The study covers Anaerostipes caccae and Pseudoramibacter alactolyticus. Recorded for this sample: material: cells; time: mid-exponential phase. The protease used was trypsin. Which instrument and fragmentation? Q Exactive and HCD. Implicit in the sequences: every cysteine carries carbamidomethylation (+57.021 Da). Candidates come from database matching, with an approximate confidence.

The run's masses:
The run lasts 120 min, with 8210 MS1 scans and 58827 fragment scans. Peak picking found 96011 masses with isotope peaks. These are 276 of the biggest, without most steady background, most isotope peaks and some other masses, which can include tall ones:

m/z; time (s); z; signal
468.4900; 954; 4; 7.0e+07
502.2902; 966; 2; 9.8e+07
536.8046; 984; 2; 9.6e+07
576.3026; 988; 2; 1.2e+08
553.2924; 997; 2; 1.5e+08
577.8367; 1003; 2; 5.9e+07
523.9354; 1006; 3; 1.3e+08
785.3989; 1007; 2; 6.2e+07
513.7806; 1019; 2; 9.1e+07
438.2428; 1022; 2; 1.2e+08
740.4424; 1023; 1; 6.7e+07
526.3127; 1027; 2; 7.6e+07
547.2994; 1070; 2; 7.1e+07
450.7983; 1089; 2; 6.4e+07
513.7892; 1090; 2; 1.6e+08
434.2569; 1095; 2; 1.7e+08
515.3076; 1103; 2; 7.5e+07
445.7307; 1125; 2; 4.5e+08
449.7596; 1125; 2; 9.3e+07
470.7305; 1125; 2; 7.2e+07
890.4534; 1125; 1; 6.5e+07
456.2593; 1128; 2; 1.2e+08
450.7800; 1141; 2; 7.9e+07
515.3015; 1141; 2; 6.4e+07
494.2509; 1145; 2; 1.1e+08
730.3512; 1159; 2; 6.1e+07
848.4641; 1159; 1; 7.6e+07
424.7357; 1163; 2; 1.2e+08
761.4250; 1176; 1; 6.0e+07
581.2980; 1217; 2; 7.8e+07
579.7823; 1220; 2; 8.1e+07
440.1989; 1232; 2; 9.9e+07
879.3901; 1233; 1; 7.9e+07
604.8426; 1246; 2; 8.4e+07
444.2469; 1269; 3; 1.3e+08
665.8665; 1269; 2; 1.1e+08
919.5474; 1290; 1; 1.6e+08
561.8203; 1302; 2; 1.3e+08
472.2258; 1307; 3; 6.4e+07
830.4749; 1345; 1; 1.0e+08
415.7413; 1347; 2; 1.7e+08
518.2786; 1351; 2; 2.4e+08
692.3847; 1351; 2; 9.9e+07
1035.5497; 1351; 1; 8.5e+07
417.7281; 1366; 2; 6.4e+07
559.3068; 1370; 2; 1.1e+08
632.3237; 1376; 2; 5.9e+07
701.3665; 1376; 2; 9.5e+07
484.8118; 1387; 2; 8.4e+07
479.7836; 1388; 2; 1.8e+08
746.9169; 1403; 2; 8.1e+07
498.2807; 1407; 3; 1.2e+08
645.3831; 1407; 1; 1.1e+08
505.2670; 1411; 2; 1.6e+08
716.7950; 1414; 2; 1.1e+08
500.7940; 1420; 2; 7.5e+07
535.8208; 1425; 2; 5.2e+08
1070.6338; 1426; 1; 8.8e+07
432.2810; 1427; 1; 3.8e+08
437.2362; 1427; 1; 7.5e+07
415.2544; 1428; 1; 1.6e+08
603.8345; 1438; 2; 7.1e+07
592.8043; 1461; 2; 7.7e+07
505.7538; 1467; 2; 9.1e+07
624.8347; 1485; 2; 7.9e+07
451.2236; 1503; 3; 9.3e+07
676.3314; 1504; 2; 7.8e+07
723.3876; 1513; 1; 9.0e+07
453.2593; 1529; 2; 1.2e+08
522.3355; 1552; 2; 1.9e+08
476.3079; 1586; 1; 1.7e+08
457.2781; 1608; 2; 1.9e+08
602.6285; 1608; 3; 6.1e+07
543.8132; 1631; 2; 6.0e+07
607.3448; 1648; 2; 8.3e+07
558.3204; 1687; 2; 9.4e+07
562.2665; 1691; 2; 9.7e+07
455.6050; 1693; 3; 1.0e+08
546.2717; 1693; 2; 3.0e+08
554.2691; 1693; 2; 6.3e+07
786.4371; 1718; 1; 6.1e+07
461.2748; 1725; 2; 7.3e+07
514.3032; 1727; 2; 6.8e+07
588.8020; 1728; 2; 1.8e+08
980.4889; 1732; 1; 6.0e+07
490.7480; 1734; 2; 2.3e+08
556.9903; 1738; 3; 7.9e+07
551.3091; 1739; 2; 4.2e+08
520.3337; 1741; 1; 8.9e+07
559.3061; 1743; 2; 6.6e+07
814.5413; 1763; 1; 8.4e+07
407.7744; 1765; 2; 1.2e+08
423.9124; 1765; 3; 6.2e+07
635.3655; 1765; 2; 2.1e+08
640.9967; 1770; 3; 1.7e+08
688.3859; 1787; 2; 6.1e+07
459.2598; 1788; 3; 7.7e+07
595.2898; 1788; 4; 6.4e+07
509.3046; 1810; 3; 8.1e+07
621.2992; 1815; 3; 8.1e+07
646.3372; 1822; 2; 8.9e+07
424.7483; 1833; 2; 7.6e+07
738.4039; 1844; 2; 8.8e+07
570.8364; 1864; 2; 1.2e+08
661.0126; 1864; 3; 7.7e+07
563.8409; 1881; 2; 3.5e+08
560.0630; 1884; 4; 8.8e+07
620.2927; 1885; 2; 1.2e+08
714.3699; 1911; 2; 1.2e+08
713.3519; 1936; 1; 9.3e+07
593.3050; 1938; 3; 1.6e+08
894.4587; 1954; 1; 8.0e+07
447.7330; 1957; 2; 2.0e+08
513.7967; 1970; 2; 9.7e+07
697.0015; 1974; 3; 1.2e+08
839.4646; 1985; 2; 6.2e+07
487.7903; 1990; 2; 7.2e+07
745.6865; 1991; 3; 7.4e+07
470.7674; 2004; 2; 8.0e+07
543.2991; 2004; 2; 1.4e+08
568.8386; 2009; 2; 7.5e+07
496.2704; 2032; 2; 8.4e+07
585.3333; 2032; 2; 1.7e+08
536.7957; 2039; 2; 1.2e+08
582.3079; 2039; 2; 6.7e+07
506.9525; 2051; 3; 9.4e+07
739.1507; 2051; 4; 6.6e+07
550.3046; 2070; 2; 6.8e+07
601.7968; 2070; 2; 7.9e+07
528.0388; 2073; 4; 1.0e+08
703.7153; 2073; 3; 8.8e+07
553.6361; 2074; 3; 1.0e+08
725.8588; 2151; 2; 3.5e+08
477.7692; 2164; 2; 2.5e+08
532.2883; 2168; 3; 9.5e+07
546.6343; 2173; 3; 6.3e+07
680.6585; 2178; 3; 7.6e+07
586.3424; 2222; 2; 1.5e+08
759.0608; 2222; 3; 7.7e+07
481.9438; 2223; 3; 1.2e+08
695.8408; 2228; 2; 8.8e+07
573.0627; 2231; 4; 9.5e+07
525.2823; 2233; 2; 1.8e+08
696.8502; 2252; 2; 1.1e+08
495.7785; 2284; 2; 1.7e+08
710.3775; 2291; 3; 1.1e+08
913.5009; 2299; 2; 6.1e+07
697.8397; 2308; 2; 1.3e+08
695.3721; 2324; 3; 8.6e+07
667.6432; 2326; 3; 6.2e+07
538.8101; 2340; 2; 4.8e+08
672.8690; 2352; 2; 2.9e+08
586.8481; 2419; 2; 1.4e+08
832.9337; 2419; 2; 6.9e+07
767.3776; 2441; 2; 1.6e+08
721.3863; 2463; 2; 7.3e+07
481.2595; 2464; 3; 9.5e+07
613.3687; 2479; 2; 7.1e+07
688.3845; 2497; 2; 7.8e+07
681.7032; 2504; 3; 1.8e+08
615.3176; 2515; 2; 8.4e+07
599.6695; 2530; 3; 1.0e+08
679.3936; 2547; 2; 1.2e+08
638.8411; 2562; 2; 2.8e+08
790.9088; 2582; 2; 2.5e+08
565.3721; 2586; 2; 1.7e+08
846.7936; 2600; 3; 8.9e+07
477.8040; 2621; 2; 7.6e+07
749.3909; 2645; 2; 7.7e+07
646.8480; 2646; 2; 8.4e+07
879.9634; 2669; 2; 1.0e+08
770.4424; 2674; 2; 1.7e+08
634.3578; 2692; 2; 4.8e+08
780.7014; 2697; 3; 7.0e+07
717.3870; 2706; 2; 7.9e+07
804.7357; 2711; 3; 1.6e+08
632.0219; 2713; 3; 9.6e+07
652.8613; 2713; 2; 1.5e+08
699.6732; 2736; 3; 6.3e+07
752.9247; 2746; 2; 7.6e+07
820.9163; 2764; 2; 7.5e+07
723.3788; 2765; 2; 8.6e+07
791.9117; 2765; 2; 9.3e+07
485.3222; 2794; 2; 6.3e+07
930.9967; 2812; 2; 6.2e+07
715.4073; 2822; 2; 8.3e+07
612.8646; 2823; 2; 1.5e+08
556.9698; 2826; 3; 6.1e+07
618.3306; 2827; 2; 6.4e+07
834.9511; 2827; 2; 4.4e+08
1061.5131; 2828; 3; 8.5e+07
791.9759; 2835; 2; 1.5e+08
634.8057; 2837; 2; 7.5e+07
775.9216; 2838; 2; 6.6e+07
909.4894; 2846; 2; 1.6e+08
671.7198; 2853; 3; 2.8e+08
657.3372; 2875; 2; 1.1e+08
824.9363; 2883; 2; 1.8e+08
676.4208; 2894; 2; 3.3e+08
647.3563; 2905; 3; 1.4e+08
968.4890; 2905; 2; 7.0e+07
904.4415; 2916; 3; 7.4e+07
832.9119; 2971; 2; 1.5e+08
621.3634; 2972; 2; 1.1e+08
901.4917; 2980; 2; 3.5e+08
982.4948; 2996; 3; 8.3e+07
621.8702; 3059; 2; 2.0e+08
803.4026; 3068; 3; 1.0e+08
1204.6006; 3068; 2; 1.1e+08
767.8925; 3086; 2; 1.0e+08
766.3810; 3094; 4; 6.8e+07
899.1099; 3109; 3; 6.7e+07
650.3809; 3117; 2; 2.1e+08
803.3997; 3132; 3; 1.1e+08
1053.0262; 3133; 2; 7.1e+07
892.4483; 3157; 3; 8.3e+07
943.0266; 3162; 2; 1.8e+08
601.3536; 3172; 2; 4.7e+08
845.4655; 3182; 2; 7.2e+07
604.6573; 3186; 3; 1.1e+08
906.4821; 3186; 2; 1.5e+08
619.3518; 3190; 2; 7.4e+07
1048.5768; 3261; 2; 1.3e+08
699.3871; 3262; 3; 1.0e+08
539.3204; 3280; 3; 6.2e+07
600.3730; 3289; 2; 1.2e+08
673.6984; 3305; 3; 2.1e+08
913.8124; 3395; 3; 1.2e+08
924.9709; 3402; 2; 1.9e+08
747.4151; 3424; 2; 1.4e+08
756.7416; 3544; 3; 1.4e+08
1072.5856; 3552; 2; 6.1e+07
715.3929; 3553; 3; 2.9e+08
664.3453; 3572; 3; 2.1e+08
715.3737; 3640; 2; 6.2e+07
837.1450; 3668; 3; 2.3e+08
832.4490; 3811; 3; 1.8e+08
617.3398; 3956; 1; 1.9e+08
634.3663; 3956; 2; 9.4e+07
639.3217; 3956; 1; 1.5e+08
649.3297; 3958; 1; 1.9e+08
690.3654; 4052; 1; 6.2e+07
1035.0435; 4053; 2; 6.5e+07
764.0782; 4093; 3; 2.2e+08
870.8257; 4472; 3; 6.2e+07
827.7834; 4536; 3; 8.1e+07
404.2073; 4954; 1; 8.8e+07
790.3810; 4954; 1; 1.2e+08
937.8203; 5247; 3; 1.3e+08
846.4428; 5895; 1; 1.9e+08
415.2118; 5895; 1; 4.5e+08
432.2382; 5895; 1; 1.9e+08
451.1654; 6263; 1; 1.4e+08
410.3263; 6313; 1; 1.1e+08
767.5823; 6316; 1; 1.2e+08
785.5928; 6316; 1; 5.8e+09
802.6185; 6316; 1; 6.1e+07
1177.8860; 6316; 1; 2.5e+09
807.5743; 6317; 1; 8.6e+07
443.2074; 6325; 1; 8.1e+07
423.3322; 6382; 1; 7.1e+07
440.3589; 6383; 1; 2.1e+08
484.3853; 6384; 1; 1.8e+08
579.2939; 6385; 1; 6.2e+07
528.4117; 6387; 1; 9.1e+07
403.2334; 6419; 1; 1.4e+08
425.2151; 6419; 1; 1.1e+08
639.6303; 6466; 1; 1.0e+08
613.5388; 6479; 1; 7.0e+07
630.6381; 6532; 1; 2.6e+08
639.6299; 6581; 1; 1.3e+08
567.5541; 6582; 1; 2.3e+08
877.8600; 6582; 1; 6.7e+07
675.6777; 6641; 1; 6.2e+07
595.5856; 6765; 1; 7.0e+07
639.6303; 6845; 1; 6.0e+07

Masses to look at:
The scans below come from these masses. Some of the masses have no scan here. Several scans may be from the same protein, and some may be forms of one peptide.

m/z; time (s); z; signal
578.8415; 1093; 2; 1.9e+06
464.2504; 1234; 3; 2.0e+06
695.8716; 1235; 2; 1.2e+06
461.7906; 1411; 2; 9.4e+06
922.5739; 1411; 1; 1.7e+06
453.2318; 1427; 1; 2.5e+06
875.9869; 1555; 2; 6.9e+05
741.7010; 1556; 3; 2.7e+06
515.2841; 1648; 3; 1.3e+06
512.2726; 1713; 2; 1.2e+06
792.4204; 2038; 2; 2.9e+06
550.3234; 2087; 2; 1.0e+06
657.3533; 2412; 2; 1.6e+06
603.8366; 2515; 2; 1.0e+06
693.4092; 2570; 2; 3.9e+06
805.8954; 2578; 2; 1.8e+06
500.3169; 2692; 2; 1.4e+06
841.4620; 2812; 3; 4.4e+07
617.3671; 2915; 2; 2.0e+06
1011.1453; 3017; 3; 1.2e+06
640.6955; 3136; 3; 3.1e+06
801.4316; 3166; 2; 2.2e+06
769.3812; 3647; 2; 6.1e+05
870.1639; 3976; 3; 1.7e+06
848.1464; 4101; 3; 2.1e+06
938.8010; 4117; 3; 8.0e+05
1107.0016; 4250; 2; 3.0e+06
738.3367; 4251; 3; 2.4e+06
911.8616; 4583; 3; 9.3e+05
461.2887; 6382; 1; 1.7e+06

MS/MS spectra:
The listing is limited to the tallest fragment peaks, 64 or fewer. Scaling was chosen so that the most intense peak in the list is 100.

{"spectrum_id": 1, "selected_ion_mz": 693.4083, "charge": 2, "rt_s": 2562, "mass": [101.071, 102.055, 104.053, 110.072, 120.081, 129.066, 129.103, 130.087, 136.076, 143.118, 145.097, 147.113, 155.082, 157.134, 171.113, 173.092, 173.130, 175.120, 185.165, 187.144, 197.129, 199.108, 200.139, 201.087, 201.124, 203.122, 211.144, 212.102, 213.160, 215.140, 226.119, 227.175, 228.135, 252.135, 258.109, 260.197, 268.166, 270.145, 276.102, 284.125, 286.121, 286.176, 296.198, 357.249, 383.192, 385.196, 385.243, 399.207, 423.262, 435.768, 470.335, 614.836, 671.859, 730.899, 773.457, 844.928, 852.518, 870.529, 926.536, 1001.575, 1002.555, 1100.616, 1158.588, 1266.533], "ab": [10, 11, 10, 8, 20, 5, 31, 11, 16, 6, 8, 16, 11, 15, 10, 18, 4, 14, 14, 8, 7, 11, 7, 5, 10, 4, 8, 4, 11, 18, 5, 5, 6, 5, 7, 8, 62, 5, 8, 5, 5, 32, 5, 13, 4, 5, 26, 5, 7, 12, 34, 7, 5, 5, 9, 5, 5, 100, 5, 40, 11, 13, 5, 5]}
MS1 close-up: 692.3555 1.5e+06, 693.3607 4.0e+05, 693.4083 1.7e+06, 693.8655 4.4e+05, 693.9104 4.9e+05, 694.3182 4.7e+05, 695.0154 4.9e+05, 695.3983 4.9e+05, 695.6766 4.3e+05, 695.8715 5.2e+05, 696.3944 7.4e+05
Proposed peptide: ATIVMPTTTPLLK, 98%
Matched peaks: y1+ +K = 147.113, y2+ +L = 260.197, y4+ +PL = 470.335, y8+ = 870.529, y8++ = 435.768, y9+ +M = 1001.575, b2+ +AT = 173.092, b3+ +I = 286.176, b4+ +V = 385.243, y1-H2O+ = 129.103, y1-NH3+ = 130.087, y8-H2O+ = 852.518, b2-H2O+ = 155.082, b3-H2O+ = 268.166, a2+ = 145.097, a4+ = 357.249, internal PT-CO = 171.113, internal IV-CO = 185.165, internal TI-CO = 187.144, internal TI-H2O = 197.129, internal PT = 199.108, internal PL = 211.144, internal IV = 213.160, internal TI = 215.140, internal LL = 227.175, imm. M = 104.053

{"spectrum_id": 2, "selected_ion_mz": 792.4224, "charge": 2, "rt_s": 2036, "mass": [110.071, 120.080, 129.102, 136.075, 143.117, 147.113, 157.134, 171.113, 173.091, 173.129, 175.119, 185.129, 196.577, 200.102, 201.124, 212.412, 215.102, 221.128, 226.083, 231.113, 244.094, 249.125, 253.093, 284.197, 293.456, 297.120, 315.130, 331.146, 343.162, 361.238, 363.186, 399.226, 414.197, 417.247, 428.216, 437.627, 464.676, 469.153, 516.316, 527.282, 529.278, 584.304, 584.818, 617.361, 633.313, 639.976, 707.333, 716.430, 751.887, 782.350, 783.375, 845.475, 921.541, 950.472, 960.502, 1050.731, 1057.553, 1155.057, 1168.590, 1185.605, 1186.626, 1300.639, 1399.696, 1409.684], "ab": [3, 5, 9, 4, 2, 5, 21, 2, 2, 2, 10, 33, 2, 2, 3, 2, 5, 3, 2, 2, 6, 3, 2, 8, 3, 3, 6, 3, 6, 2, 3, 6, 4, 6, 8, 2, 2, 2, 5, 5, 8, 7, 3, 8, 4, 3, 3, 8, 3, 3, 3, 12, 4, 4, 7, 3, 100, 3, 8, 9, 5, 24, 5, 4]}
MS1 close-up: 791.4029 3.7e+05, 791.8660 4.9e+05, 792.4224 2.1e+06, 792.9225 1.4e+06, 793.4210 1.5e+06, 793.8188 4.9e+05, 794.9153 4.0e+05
Proposed peptide: ALVDQPDEVTVIER, 99%
Matched peaks: y1+ +R = 175.119, y3+ +IE = 417.247, y4+ +V = 516.316, y5+ +T = 617.361, y6+ +V = 716.430, y7+ +E = 845.475, y8+ +D = 960.502, y9+ +P = 1057.553, y9++ = 529.278, y10+ +Q = 1185.605, y11+ +D = 1300.639, y12+ +V = 1399.696, b2+ +AL = 185.129, b3+ +V = 284.197, b4+ +D = 399.226, b5+ +Q = 527.282, y10-NH3+ = 1168.590, y10-H2O++ = 584.304, a2+ = 157.134, internal VT-CO = 173.129, internal VT = 201.124, internal VD = 215.102, internal DQ = 244.094, internal VDQ = 343.162

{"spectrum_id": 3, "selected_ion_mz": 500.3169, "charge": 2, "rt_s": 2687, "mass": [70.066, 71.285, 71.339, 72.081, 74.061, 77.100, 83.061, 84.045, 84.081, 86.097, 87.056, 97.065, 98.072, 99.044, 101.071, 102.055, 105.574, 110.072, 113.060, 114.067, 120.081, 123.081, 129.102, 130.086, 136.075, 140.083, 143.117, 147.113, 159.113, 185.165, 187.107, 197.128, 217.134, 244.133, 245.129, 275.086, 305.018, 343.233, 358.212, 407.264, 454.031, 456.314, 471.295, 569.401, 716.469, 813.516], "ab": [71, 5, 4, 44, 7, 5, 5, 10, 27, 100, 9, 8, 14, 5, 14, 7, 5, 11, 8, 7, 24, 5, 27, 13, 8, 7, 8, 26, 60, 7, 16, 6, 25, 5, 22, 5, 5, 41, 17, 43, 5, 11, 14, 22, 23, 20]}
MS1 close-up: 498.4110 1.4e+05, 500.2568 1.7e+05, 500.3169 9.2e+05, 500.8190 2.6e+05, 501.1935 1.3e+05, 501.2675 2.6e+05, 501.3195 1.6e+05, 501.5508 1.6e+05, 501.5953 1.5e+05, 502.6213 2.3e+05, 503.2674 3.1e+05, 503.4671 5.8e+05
Proposed peptide: SVPFILPVK, 99%
Matched peaks: y1+ +K = 147.113, y3+ +PV = 343.233, y4+ +L = 456.314, y5+ +I = 569.401, y6+ +F = 716.469, y7+ +P = 813.516, y7++ = 407.264, b2+ +SV = 187.107, y1-H2O+ = 129.102, y1-NH3+ = 130.086, a2+ = 159.113, internal VP = 197.128, internal PF-CO = 217.134, internal PF = 245.129, internal PFI = 358.212, internal PFIL = 471.295, imm. P = 70.066, imm. V = 72.081, imm. K-NH3 = 84.081, imm. L/I = 86.097, imm. F = 120.081

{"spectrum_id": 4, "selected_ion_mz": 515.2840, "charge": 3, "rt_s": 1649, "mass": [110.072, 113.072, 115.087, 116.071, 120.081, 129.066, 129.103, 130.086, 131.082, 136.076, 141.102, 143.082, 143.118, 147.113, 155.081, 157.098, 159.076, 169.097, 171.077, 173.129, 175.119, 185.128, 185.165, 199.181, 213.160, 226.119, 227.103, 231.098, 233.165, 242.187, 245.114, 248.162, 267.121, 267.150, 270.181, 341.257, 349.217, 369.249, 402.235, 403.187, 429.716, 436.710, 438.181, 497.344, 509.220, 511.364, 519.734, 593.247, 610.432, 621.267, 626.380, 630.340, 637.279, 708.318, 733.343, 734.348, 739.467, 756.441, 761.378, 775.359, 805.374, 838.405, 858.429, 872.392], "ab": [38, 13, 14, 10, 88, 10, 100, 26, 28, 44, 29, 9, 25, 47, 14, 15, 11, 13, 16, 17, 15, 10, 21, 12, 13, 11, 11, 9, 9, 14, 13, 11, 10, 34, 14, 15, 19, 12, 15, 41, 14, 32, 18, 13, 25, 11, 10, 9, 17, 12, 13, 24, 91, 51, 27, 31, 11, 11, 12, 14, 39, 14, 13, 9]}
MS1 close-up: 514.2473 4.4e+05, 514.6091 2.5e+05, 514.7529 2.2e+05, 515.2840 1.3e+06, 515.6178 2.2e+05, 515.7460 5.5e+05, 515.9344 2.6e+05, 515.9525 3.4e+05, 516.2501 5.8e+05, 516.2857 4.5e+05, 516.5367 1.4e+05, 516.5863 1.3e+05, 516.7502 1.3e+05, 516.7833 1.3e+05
Proposed peptide: IKVIGVEPAGAACMK, 99%
Matched peaks: y1+ +K = 147.113, y3+ +CM = 438.181, y4+ +A = 509.220, y6+ +GA = 637.279, y7+ +A = 708.318, y8+ +P = 805.374, y8++ = 403.187, b2+ +IK = 242.187, b3+ +V = 341.257, b5+ +IG = 511.364, b6+ +V = 610.432, b7+ +E = 739.467, y1-H2O+ = 129.103, y1-NH3+ = 130.086, internal PAG = 226.119, internal VIG = 270.181, internal VIGV = 369.249

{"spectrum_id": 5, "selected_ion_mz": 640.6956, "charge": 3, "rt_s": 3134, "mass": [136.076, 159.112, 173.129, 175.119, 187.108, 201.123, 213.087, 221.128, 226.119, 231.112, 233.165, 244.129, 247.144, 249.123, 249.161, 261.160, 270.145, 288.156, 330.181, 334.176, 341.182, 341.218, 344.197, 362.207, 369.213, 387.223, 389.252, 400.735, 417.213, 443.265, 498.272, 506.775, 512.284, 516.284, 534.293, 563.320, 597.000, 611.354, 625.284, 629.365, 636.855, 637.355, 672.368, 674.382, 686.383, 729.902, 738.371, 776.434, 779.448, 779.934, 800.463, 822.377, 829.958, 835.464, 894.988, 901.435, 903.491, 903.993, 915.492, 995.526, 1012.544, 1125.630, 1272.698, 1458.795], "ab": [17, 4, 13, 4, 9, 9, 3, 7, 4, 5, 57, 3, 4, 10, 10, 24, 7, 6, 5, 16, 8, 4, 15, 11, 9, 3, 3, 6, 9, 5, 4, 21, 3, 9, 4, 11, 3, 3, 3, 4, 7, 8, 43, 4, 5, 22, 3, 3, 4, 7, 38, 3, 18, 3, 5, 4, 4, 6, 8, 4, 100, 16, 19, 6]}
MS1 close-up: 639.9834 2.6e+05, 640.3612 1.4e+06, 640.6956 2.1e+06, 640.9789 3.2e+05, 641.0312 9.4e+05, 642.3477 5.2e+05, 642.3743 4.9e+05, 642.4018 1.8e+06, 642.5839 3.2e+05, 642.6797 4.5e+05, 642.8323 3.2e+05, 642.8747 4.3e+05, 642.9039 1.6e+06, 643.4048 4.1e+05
Proposed peptide: IFTVSVFLPDKPGELTR via the M+1 peak, 99%
Matched peaks: y1+ +R = 175.119, y3+ +LT = 389.252, y6+ +PGE = 672.368, y7+ +K = 800.463, y7++ = 400.735, y8+ +D = 915.492, y9+ +P = 1012.544, y9++ = 506.775, y10+ +L = 1125.630, y10++ = 563.320, y11+ +F = 1272.698, y11++ = 636.855, y12++ +V = 686.383, y13+ +S = 1458.795, y13++ = 729.902, y15++ +TV = 829.958, y16++ +F = 903.491, b2+ +IF = 261.160, b3+ +T = 362.207, y9-NH3+ = 995.526, y16-NH3++ = 894.988, b3-H2O+ = 344.197, b4-H2O+ = 443.265, b6-H2O+ = 629.365, b7-H2O+ = 776.434, a2+ = 233.165, internal VS-CO = 159.112, internal TV-CO = 173.129, internal VS = 187.108, internal TV = 201.123, internal PD = 213.087, internal FT-CO = 221.128, internal FT-H2O = 231.112, internal DK = 244.129, internal VF = 247.144, internal FT = 249.123, internal TVS-H2O = 270.145, internal TVS = 288.156, internal SVF = 334.176, internal PDK = 341.182, internal TVSV = 387.223, y11++ M+1 = 637.355, y16++ M+1 = 903.993

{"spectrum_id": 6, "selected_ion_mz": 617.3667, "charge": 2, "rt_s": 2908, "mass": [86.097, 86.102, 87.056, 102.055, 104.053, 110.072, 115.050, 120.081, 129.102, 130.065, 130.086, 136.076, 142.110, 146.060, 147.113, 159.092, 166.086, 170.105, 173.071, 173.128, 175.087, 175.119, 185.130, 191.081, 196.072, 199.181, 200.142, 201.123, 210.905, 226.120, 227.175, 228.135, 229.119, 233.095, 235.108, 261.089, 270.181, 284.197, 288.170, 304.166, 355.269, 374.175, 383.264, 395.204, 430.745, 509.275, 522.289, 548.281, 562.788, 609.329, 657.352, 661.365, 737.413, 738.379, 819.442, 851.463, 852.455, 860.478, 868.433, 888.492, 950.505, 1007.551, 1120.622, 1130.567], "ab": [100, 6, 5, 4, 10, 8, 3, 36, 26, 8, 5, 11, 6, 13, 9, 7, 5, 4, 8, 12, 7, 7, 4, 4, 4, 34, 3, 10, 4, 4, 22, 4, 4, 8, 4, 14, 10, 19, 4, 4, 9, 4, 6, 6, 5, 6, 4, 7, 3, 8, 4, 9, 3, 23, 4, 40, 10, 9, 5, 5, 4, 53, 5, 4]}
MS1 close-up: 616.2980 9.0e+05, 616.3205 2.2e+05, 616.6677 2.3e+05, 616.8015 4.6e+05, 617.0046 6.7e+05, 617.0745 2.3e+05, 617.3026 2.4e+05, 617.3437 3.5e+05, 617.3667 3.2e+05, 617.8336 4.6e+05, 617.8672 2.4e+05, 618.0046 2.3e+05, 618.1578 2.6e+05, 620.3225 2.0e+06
Proposed peptide: LLGVLETIGYR, 99%
Matched peaks: y1+ +R = 175.119, y3+ +GY = 395.204, y5+ +TI = 609.329, y6+ +E = 738.379, y7+ +L = 851.463, y9+ +GV = 1007.551, y10+ +L = 1120.622, b2+ +LL = 227.175, b3+ +G = 284.197, b4+ +V = 383.264, a2+ = 199.181, a4+ = 355.269, internal LGV = 270.181, imm. L/I = 86.097, imm. E = 102.055, imm. Y = 136.076

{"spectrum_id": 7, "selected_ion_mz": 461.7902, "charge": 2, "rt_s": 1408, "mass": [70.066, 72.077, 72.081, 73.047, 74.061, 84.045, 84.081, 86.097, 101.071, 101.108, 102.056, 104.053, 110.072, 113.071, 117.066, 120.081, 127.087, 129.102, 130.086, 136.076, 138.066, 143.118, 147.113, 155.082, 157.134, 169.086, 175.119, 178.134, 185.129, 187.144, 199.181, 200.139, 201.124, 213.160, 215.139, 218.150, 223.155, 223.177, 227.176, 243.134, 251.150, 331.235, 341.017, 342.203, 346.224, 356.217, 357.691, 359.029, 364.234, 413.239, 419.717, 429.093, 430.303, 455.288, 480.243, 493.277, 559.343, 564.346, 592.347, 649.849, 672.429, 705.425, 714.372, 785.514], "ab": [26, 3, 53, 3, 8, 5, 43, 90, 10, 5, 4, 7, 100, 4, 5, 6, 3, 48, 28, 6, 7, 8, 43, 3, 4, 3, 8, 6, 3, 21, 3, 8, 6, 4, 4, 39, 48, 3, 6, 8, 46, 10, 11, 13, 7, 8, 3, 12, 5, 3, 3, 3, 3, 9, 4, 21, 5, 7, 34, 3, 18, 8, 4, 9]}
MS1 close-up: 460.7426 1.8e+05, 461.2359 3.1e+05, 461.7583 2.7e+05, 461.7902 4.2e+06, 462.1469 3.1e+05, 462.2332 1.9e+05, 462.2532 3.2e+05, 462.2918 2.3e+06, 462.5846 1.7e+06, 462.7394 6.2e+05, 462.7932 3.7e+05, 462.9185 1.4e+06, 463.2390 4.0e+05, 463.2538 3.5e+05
Proposed peptide: HLLEVIAK, 99%
Matched peaks: y1+ +K = 147.113, y2+ +A = 218.150, y3+ +I = 331.235, y4+ +V = 430.303, y5+ +E = 559.343, y6+ +L = 672.429, y7+ +L = 785.514, b2+ +HL = 251.150, b3+ +L = 364.234, b4+ +E = 493.277, b5+ +V = 592.347, b6+ +I = 705.425, y1-H2O+ = 129.102, y1-NH3+ = 130.086, y2-H2O+ = 200.139, y2-NH3+ = 201.124, b3-H2O+ = 346.224, a2+ = 223.155, a5+ = 564.346, internal IA-CO = 157.134, internal IA = 185.129, internal LL-CO = 199.181, internal VI = 213.160, internal LE-CO = 215.139, internal LL = 227.176, internal LE = 243.134, internal LEV = 342.203, internal LLE = 356.217, internal EVIA = 413.239, internal LLEV = 455.288, imm. V = 72.081, imm. E-H2O = 84.045, imm. K-NH3 = 84.081, imm. L/I = 86.097, imm. K = 101.108, imm. E = 102.056, imm. H = 110.072

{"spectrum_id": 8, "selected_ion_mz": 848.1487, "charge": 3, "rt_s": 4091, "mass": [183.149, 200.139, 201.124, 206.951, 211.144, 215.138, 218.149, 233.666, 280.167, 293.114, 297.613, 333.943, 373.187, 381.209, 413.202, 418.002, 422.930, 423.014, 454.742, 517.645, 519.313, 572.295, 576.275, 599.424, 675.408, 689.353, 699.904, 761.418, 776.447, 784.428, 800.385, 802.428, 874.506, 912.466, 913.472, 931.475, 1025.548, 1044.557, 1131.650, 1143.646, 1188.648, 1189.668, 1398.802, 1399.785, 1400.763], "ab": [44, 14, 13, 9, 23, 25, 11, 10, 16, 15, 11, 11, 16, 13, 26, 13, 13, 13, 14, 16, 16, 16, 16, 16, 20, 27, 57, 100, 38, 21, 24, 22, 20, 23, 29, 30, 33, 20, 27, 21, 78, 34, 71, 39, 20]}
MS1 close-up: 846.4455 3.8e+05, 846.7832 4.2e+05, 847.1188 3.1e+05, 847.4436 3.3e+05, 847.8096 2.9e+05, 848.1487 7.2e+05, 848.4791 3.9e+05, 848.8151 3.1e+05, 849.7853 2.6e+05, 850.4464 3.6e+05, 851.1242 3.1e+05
Proposed peptide: ELPTVDYILVPIGGGGLATGVSTLAK via the M+1 peak, 90%
Matched peaks: y2+ +AK = 218.149, y5+ +STL = 519.313, y7+ +GV = 675.408, y8+ +T = 776.447, y13+ = 1131.650, y14+ +G = 1188.648, y16+ +PI = 1398.802, y16++ = 699.904, b8+ = 931.475, b9+ +L = 1044.557, b10+ +V = 1143.646, y2-H2O+ = 200.139, y2-NH3+ = 201.124, b7-H2O+ = 800.385, b8-H2O+ = 913.472, a2+ = 215.138, internal LP-CO = 183.149, internal LP = 211.144, internal PTVD = 413.202, internal PTVDYI = 689.353

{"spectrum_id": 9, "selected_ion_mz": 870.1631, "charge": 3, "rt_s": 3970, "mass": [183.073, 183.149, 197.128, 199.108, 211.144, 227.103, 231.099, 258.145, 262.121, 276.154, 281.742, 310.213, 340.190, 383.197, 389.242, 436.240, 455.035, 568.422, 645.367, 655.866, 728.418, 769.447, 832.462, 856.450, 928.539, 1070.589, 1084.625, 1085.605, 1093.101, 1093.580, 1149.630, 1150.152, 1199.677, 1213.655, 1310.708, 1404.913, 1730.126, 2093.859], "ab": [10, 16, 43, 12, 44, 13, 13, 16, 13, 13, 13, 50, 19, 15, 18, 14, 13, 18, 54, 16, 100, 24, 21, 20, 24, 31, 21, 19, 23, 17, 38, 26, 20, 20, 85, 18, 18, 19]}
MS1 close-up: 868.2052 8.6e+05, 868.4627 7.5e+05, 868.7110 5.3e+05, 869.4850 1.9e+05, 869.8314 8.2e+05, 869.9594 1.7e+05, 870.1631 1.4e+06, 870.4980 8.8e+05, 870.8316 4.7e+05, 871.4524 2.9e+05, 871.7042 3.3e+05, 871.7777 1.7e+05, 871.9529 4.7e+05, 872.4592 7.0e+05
Proposed peptide: IPVLFNTLGDVKPEGVSIPELLEK via the M+1 peak, 90%
Matched peaks: y2+ +EK = 276.154, y3+ +L = 389.242, y6+ +PEL = 728.418, y8+ +SI = 928.539, y10+ +GV = 1084.625, y11+ +E = 1213.655, y12+ +P = 1310.708, y12++ = 655.866, y14++ +VK = 769.447, y20++ = 1093.101, y21++ +L = 1149.630, b2+ +IP = 211.144, b3+ +V = 310.213, b10+ = 1070.589, y2-H2O+ = 258.145, a2+ = 183.149, internal PV = 197.128, internal PE-CO = 199.108, internal PE = 227.103, internal FN = 262.121, internal IPE = 340.190

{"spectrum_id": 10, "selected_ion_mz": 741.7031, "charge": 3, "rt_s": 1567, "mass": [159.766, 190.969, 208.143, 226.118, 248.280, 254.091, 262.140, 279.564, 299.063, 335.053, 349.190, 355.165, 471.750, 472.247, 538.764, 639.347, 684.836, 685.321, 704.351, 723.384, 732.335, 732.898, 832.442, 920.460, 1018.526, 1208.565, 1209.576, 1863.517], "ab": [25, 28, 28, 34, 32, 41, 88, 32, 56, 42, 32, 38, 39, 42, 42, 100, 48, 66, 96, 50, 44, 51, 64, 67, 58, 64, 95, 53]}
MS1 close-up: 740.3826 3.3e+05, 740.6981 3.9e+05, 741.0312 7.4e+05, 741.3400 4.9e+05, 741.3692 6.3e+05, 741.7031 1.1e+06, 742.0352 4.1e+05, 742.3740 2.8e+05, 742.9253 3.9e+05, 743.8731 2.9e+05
Proposed peptide: unknown

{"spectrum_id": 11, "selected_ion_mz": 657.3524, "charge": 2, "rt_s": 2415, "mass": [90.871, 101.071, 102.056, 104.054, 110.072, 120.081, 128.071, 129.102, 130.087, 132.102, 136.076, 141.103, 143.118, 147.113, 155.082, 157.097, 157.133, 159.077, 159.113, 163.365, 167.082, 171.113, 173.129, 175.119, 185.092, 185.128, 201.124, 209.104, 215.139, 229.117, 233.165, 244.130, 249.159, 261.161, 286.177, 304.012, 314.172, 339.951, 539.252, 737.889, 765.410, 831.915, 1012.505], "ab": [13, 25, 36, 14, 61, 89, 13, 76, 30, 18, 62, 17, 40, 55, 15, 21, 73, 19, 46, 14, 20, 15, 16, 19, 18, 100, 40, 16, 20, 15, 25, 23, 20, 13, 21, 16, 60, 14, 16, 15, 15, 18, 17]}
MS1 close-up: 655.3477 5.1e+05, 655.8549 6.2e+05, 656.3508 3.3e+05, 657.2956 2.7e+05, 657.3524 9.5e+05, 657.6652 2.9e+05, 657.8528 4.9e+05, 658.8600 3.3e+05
Proposed peptide: none found

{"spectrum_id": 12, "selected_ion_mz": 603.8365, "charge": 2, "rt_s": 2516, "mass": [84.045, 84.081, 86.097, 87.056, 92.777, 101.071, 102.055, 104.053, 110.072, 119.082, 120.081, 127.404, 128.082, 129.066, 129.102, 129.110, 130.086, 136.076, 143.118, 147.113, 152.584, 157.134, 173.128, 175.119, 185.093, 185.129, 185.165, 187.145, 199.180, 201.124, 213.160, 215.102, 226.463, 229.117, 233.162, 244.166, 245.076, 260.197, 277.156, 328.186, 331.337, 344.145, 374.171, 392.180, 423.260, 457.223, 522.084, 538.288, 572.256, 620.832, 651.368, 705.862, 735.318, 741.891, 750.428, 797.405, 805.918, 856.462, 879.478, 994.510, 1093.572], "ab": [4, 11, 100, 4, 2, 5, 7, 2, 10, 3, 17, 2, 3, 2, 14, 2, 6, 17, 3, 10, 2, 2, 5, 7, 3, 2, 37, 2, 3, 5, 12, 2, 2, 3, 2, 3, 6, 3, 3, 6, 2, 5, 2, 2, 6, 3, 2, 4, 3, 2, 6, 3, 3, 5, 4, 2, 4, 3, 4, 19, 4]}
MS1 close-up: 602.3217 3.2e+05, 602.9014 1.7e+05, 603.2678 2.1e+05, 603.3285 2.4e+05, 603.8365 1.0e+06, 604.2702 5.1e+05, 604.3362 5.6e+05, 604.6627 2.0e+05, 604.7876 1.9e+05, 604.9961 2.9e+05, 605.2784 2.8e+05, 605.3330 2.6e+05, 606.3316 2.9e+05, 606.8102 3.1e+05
Proposed peptide: IVDEVIDYIK, 99%
Matched peaks: y1+ +K = 147.113, y2+ +I = 260.197, y3+ +Y = 423.260, y4+ +D = 538.288, y5+ +I = 651.368, y6+ +V = 750.428, y7+ +E = 879.478, y8+ +D = 994.510, y9+ +V = 1093.572, b2+ +IV = 213.160, b3+ +D = 328.186, b4+ +E = 457.223, y1-H2O+ = 129.102, y1-NH3+ = 130.086, a2+ = 185.165, internal EV-CO = 201.124, internal VD = 215.102, internal EV = 229.117, internal DE = 245.076, internal YI = 277.156, internal VDE = 344.145, internal IDY = 392.180, imm. E-H2O = 84.045, imm. K-NH3 = 84.081, imm. L/I = 86.097, imm. E = 102.055, imm. Y = 136.076

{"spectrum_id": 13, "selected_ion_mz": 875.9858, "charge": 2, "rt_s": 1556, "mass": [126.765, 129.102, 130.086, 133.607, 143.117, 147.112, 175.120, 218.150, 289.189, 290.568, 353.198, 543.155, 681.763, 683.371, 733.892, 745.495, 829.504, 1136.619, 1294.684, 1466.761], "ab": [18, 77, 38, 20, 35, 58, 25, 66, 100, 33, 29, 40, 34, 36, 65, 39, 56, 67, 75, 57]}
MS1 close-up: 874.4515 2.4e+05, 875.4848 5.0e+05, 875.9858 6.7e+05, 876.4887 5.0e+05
Proposed peptide: GLITASAGNHAQGVALAAK via the M+1 peak, 90%
Matched peaks: y1+ +K = 147.112, y2+ +A = 218.150, y3+ +A = 289.189, y12+ = 1136.619, y14+ +SA = 1294.684, y15++ +A = 683.371, y16+ +T = 1466.761, y16++ = 733.892, y1-H2O+ = 129.102, y1-NH3+ = 130.086, a2+ = 143.117

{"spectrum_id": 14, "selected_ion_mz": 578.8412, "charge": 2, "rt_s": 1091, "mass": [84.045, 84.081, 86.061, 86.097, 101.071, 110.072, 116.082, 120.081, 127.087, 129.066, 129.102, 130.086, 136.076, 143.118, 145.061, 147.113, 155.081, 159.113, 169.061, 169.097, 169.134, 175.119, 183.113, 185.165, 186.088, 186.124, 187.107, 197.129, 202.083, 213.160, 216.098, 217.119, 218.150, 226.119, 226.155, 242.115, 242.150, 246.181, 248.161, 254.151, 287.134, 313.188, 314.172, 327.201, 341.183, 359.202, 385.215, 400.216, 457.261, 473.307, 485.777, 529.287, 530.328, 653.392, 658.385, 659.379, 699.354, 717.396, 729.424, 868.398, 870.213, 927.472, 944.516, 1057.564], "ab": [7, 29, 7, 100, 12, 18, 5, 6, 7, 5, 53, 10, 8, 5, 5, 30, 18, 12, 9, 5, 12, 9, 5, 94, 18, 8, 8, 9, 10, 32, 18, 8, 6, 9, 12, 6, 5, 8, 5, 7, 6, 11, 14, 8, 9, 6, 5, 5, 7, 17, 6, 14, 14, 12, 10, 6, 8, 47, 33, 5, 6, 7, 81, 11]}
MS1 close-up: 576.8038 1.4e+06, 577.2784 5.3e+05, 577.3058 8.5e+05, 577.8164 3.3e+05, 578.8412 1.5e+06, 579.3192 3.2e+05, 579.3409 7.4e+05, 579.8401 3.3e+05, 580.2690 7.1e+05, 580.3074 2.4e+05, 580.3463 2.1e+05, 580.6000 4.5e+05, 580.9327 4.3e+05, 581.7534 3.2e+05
Proposed peptide: VISQAQGNIVK, 99%
Matched peaks: y1+ +K = 147.113, y2+ +V = 246.181, y4+ +NI = 473.307, y5+ +G = 530.328, y6+ +Q = 658.385, y7+ +A = 729.424, y9+ +SQ = 944.516, b2+ +VI = 213.160, y1-H2O+ = 129.102, y1-NH3+ = 130.086, a2+ = 185.165, internal QG = 186.088, internal SQ = 216.098, internal SQA = 287.134, internal NIV = 327.201, internal ISQA = 400.216, imm. Q-NH3 = 84.045, imm. K-NH3 = 84.081, imm. L/I = 86.097, imm. Q = 101.071

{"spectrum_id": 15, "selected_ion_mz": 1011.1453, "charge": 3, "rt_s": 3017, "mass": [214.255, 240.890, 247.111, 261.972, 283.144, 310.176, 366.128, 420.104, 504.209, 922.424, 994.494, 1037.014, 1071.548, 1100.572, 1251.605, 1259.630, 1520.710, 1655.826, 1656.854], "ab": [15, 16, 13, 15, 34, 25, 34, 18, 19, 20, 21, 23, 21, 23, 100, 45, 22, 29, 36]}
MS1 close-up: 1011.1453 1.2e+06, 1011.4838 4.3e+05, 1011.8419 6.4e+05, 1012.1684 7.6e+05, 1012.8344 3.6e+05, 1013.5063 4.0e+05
Proposed peptide: SDYFSEQTGNFVYLKPENMQLTGAYK via the M+1 peak, 60%
Matched peaks: y2+ +YK = 310.176, y11+ = 1251.605, y14+ +YLK = 1655.826, y18++ = 1037.014, y22++ = 1259.630, b3+ +SDY = 366.128

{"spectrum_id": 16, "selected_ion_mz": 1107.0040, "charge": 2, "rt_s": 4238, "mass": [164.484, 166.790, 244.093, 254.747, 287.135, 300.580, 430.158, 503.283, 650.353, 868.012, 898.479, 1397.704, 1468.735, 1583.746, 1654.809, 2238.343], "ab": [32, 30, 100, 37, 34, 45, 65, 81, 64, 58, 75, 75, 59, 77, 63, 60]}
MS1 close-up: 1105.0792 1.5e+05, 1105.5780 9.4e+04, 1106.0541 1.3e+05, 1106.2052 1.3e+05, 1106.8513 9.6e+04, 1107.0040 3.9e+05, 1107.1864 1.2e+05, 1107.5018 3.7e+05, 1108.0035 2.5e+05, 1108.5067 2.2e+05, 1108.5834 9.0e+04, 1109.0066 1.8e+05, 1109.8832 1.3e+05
Proposed peptide: ADGADEADAAADLETFFKENL, 90%
Matched peaks: y4+ = 503.283, y5+ +F = 650.353, y7+ +TF = 898.479, y12+ = 1397.704, y13+ +A = 1468.735, y14+ +D = 1583.746, y15+ +A = 1654.809, b3+ +ADG = 244.093, b5+ +AD = 430.158

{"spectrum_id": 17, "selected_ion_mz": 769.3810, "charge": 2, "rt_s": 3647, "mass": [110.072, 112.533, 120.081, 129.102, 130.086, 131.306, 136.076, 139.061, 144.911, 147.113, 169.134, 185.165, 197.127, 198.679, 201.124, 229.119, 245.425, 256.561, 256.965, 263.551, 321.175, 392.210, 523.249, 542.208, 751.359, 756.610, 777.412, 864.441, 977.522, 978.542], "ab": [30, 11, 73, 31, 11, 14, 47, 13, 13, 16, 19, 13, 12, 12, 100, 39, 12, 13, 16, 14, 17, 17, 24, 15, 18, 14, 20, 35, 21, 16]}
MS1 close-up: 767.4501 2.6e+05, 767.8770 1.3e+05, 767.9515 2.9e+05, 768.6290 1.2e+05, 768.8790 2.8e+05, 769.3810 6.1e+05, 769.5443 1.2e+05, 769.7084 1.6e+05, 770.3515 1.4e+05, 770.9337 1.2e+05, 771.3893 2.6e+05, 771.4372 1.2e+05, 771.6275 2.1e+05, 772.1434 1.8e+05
Proposed peptide: DLSDELIEVMASSK via the M+1 peak, 99%
Matched peaks: y1+ +K = 147.113, y3+ +SS = 321.175, y4+ +A = 392.210, y5+ +M = 523.249, y7+ +EV = 751.359, y8+ +I = 864.441, y9+ +L = 977.522, b2+ +DL = 229.119, y1-H2O+ = 129.102, y1-NH3+ = 130.086, b5-H2O+ = 542.208, a2+ = 201.124

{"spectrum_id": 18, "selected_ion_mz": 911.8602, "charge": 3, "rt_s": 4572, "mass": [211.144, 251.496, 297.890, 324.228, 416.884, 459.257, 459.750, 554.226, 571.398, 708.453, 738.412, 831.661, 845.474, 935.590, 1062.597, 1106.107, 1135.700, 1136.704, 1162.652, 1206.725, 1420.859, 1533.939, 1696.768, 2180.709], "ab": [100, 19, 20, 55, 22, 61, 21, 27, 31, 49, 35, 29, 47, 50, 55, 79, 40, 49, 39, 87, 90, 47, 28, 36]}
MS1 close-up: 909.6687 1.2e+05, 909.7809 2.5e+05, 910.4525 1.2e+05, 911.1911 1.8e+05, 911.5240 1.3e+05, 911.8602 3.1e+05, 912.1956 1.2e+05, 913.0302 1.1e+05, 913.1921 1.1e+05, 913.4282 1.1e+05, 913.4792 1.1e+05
Proposed peptide: VVPIISGGN[Deamidated]M[Oxidation]DVITIASLVQHGLIIR via the M+1 peak, 85%
Matched peaks: y5+ = 571.398, y6+ +H = 708.453, y8+ +VQ = 935.590, y10+ +SL = 1135.700, y11+ +A = 1206.725, y13+ +TI = 1420.859, y14+ +I = 1533.939, y20++ = 1062.597, y21++ +S = 1106.107, y22++ +I = 1162.652, y24+++ +PI = 845.474, internal PI = 211.144, internal PII = 324.228, y10+ M+1 = 1136.704

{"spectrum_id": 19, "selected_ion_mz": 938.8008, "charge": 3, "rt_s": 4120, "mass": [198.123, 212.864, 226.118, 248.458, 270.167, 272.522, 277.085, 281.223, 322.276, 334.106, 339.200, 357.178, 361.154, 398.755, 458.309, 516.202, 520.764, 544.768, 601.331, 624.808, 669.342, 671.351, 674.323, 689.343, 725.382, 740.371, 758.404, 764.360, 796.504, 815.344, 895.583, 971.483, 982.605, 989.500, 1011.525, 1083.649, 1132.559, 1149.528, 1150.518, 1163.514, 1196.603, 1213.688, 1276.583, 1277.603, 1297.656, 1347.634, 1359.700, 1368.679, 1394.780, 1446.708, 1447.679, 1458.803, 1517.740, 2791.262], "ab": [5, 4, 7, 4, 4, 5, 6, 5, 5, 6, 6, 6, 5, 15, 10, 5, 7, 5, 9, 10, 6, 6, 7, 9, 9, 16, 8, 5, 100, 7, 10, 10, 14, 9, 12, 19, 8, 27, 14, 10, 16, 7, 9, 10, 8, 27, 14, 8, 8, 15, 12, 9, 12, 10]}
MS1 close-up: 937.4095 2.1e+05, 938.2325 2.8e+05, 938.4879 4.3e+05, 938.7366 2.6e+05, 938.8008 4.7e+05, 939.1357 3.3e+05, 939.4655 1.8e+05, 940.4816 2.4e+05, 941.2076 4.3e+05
Proposed peptide: GFTFVHPFDDLAVATGQGTIAM[Oxidation]DIFK, 90%
Matched peaks: y6+ = 740.371, y9+ +GTI = 1011.525, y11+ +GQ = 1196.603, y12+ +T = 1297.656, y13+ +A = 1368.679, b6+ = 689.343, b10+ = 1163.514, b11+ +L = 1276.583, b12+ +A = 1347.634, b12++ = 674.323, b13+ +V = 1446.708, b14+ +A = 1517.740, y14-H2O++ = 725.382, internal AM[Oxidation]D = 334.106

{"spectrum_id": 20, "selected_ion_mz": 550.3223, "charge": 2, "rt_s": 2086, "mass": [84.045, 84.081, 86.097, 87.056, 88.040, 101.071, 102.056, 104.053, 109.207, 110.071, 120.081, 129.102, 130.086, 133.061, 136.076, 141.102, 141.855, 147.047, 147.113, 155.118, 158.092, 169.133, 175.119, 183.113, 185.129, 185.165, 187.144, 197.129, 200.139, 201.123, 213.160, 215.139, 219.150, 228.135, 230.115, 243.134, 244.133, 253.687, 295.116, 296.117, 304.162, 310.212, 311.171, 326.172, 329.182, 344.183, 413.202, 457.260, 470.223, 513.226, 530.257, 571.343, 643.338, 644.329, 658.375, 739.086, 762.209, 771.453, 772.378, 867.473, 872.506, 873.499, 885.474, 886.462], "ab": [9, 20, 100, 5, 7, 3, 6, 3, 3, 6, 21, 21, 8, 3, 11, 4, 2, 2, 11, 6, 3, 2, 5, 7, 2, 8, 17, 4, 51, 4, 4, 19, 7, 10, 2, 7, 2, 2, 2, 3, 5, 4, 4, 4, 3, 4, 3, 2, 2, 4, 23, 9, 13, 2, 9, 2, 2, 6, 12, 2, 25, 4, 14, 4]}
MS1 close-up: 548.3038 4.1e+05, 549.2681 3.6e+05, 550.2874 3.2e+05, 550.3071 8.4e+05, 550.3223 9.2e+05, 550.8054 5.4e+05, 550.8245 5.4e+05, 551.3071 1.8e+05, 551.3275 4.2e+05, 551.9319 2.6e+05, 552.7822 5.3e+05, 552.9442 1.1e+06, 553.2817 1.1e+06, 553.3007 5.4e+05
Proposed peptide: NITLSPDLVK, 99%
Matched peaks: y1+ +K = 147.113, y5+ = 571.343, y6+ +S = 658.375, y7+ +L = 771.453, y8+ +T = 872.506, b2+ +NI = 228.135, b3+ +T = 329.182, y1-H2O+ = 129.102, y1-NH3+ = 130.086, y4-NH3+ = 457.260, b3-H2O+ = 311.171, a1+ = 87.056, a2+ = 200.139, internal LS-H2O = 183.113, internal LV-CO = 185.165, internal IT-CO = 187.144, internal IT-H2O = 197.129, internal LS = 201.123, internal LV = 213.160, internal IT = 215.139, internal PDL = 326.172, internal LSPD = 413.202, imm. K-NH3 = 84.081, imm. L/I = 86.097, imm. D = 88.040

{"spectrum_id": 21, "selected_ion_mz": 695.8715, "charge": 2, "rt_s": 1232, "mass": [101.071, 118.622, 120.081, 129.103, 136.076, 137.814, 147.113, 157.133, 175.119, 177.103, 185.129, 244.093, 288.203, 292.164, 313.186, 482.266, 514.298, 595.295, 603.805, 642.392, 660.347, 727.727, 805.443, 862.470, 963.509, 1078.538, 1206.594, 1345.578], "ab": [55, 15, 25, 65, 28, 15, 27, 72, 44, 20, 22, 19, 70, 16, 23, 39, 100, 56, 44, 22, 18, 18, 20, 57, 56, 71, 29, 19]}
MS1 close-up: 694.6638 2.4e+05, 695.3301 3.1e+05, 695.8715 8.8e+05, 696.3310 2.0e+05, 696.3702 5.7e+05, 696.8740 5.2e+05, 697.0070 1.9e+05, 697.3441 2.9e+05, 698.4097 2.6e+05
Proposed peptide: ALQDTGYKPEIR, 99%
Matched peaks: y1+ +R = 175.119, y2+ +I = 288.203, y4+ +PE = 514.298, y5+ +K = 642.392, y6+ +Y = 805.443, y7+ +G = 862.470, y8+ +T = 963.509, y8++ = 482.266, y9+ +D = 1078.538, y10+ +Q = 1206.594, y10++ = 603.805, y11++ +L = 660.347, b2+ +AL = 185.129, b3+ +Q = 313.186, y10-NH3++ = 595.295, a2+ = 157.133, internal QD = 244.093, internal YK = 292.164, imm. Q = 101.071, imm. Y = 136.076

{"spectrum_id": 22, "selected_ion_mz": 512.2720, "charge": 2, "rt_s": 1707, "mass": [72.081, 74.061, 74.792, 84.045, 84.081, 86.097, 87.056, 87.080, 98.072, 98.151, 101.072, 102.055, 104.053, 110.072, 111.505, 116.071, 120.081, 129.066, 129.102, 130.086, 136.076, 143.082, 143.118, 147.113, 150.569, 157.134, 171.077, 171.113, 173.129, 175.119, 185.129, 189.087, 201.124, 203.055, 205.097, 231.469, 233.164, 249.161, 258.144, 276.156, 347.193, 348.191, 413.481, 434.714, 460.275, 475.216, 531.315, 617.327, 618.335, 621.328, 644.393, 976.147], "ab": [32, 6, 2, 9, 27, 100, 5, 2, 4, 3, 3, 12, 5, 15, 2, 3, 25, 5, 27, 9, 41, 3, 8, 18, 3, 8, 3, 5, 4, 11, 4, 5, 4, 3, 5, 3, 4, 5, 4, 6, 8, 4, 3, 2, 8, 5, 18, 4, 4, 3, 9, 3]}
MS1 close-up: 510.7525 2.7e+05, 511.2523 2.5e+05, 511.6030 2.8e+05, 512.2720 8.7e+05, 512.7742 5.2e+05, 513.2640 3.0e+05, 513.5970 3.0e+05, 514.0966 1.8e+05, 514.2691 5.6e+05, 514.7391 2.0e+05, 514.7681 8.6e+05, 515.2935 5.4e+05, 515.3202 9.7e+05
Proposed peptide: ESYLALAEK, 99%
Matched peaks: y1+ +K = 147.113, y2+ +E = 276.156, y3+ +A = 347.193, y4+ +L = 460.275, y5+ +A = 531.315, y6+ +L = 644.393, y1-H2O+ = 129.102, y1-NH3+ = 130.086, y2-H2O+ = 258.144, b4-H2O+ = 475.216, a1+ = 102.055, a2+ = 189.087, internal LA-CO = 157.134, internal LA = 185.129, internal YLA = 348.191, imm. E-H2O = 84.045, imm. K-NH3 = 84.081, imm. L/I = 86.097, imm. Y = 136.076

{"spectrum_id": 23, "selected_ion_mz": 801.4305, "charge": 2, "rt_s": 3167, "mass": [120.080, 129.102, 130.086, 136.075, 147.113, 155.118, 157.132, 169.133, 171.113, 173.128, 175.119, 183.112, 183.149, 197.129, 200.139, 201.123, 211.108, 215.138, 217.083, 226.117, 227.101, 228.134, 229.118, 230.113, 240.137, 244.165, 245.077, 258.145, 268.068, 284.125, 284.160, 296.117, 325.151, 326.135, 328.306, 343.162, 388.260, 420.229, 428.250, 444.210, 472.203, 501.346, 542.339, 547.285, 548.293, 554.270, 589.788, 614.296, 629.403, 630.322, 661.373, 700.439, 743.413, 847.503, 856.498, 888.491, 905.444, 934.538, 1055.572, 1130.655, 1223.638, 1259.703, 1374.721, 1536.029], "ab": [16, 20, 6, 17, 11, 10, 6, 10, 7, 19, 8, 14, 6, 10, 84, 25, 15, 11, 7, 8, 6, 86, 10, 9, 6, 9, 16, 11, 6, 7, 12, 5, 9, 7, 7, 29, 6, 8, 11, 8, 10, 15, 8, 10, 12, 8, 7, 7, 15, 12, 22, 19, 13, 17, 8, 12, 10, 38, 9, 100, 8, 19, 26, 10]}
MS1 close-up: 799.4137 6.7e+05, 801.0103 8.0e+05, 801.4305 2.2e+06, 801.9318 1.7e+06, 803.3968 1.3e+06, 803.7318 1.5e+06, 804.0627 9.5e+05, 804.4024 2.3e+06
Proposed peptide: NLDEPVSFAQLLQK, 99%
Matched peaks: y1+ +K = 147.113, y3+ +LQ = 388.260, y4+ +L = 501.346, y5+ +Q = 629.403, y6+ +A = 700.439, y7+ +F = 847.503, y8+ +S = 934.538, y10+ +PV = 1130.655, y11+ +E = 1259.703, y12+ +D = 1374.721, b2+ +NL = 228.134, b3+ +D = 343.162, b4+ +E = 472.203, y1-H2O+ = 129.102, y1-NH3+ = 130.086, y2-NH3+ = 258.145, b2-NH3+ = 211.108, b3-H2O+ = 325.151, b3-NH3+ = 326.135, a2+ = 200.139, a4+ = 444.210, internal PV-CO = 169.133, internal PV = 197.129, internal LD-CO = 201.123, internal DE-CO = 217.083, internal LD = 229.118, internal DE = 245.077, internal PVS = 284.160, internal PVSFAQ = 630.322, imm. F = 120.080

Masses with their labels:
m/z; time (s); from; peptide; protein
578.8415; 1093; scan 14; VISQAQGNIVK; ilvA
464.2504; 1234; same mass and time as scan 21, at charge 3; ALQDTGYKPEIR; ilvA
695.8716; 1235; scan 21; ALQDTGYKPEIR; ilvA
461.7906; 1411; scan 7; HLLEVIAK; khpA
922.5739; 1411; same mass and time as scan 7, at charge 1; HLLEVIAK; khpA
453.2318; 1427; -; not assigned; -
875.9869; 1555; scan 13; GLITASAGNHAQGVALAAK via the M+1 peak; ilvA
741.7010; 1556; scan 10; not assigned; -
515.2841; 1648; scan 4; IKVIGVEPAGAACMK; ilvA
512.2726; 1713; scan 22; ESYLALAEK; miaB
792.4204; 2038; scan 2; ALVDQPDEVTVIER; khpA
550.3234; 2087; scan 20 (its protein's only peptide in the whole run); NITLSPDLVK; alsE (rests on one peptide)
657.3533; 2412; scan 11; not assigned; -
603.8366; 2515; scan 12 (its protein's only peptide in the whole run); IVDEVIDYIK; Thiamine-binding protein domain-containing protein (B0MFY6) (rests on one peptide)
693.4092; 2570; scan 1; ATIVMPTTTPLLK; ilvA
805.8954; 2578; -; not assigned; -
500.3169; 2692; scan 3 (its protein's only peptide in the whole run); SVPFILPVK; nadE (rests on one peptide)
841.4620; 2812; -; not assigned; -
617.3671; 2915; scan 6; LLGVLETIGYR; miaB
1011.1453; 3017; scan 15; SDYFSEQTGNFVYLKPENMQLTGAYK via the M+1 peak (uncertain); ilvA, if the peptide is right
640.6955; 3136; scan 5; IFTVSVFLPDKPGELTR via the M+1 peak; ilvA
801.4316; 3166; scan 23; NLDEPVSFAQLLQK; miaB
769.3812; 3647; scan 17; DLSDELIEVMASSK via the M+1 peak; miaB
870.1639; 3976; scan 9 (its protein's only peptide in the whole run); IPVLFNTLGDVKPEGVSIPELLEK via the M+1 peak; fabD (rests on one peptide)
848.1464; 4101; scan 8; ELPTVDYILVPIGGGGLATGVSTLAK via the M+1 peak; ilvA
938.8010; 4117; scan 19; GFTFVHPFDDLAVATGQGTIAM[Oxidation]DIFK; ilvA
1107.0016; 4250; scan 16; ADGADEADAAADLETFFKENL; Phosphocarrier, HPr family (E6MDE8)
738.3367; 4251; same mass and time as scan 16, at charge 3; ADGADEADAAADLETFFKENL; Phosphocarrier, HPr family (E6MDE8)
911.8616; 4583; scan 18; VVPIISGGN[Deamidated]M[Oxidation]DVITIASLVQHGLIIR via the M+1 peak; ilvA
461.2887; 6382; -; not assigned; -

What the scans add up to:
- Scans 1, 4, 5, 8, 13, 14, 18, 19 and 21: 9 peptides of L-threonine dehydratase catabolic TdcB (ilvA, B0M9W3, Anaerostipes caccae). These scans cover residues 70-88, 94-106, 139-190, 196-210, 295-320, 323-339, 343-353 and 388-399 of its 405 residues. Scan 15 may belong here too.
- Scans 2 and 7: 2 peptides of RNA-binding protein KhpA (khpA, B0MJ61, Anaerostipes caccae). These scans cover residues 3-24 of its 75 residues.
- Scans 6, 17, 22 and 23: 4 peptides of tRNA-2-methylthio-N(6)-dimethylallyladenosine synthase (miaB, B0M9V2, Anaerostipes caccae). These scans cover residues 52-62, 239-252, 271-284 and 312-320 of its 470 residues.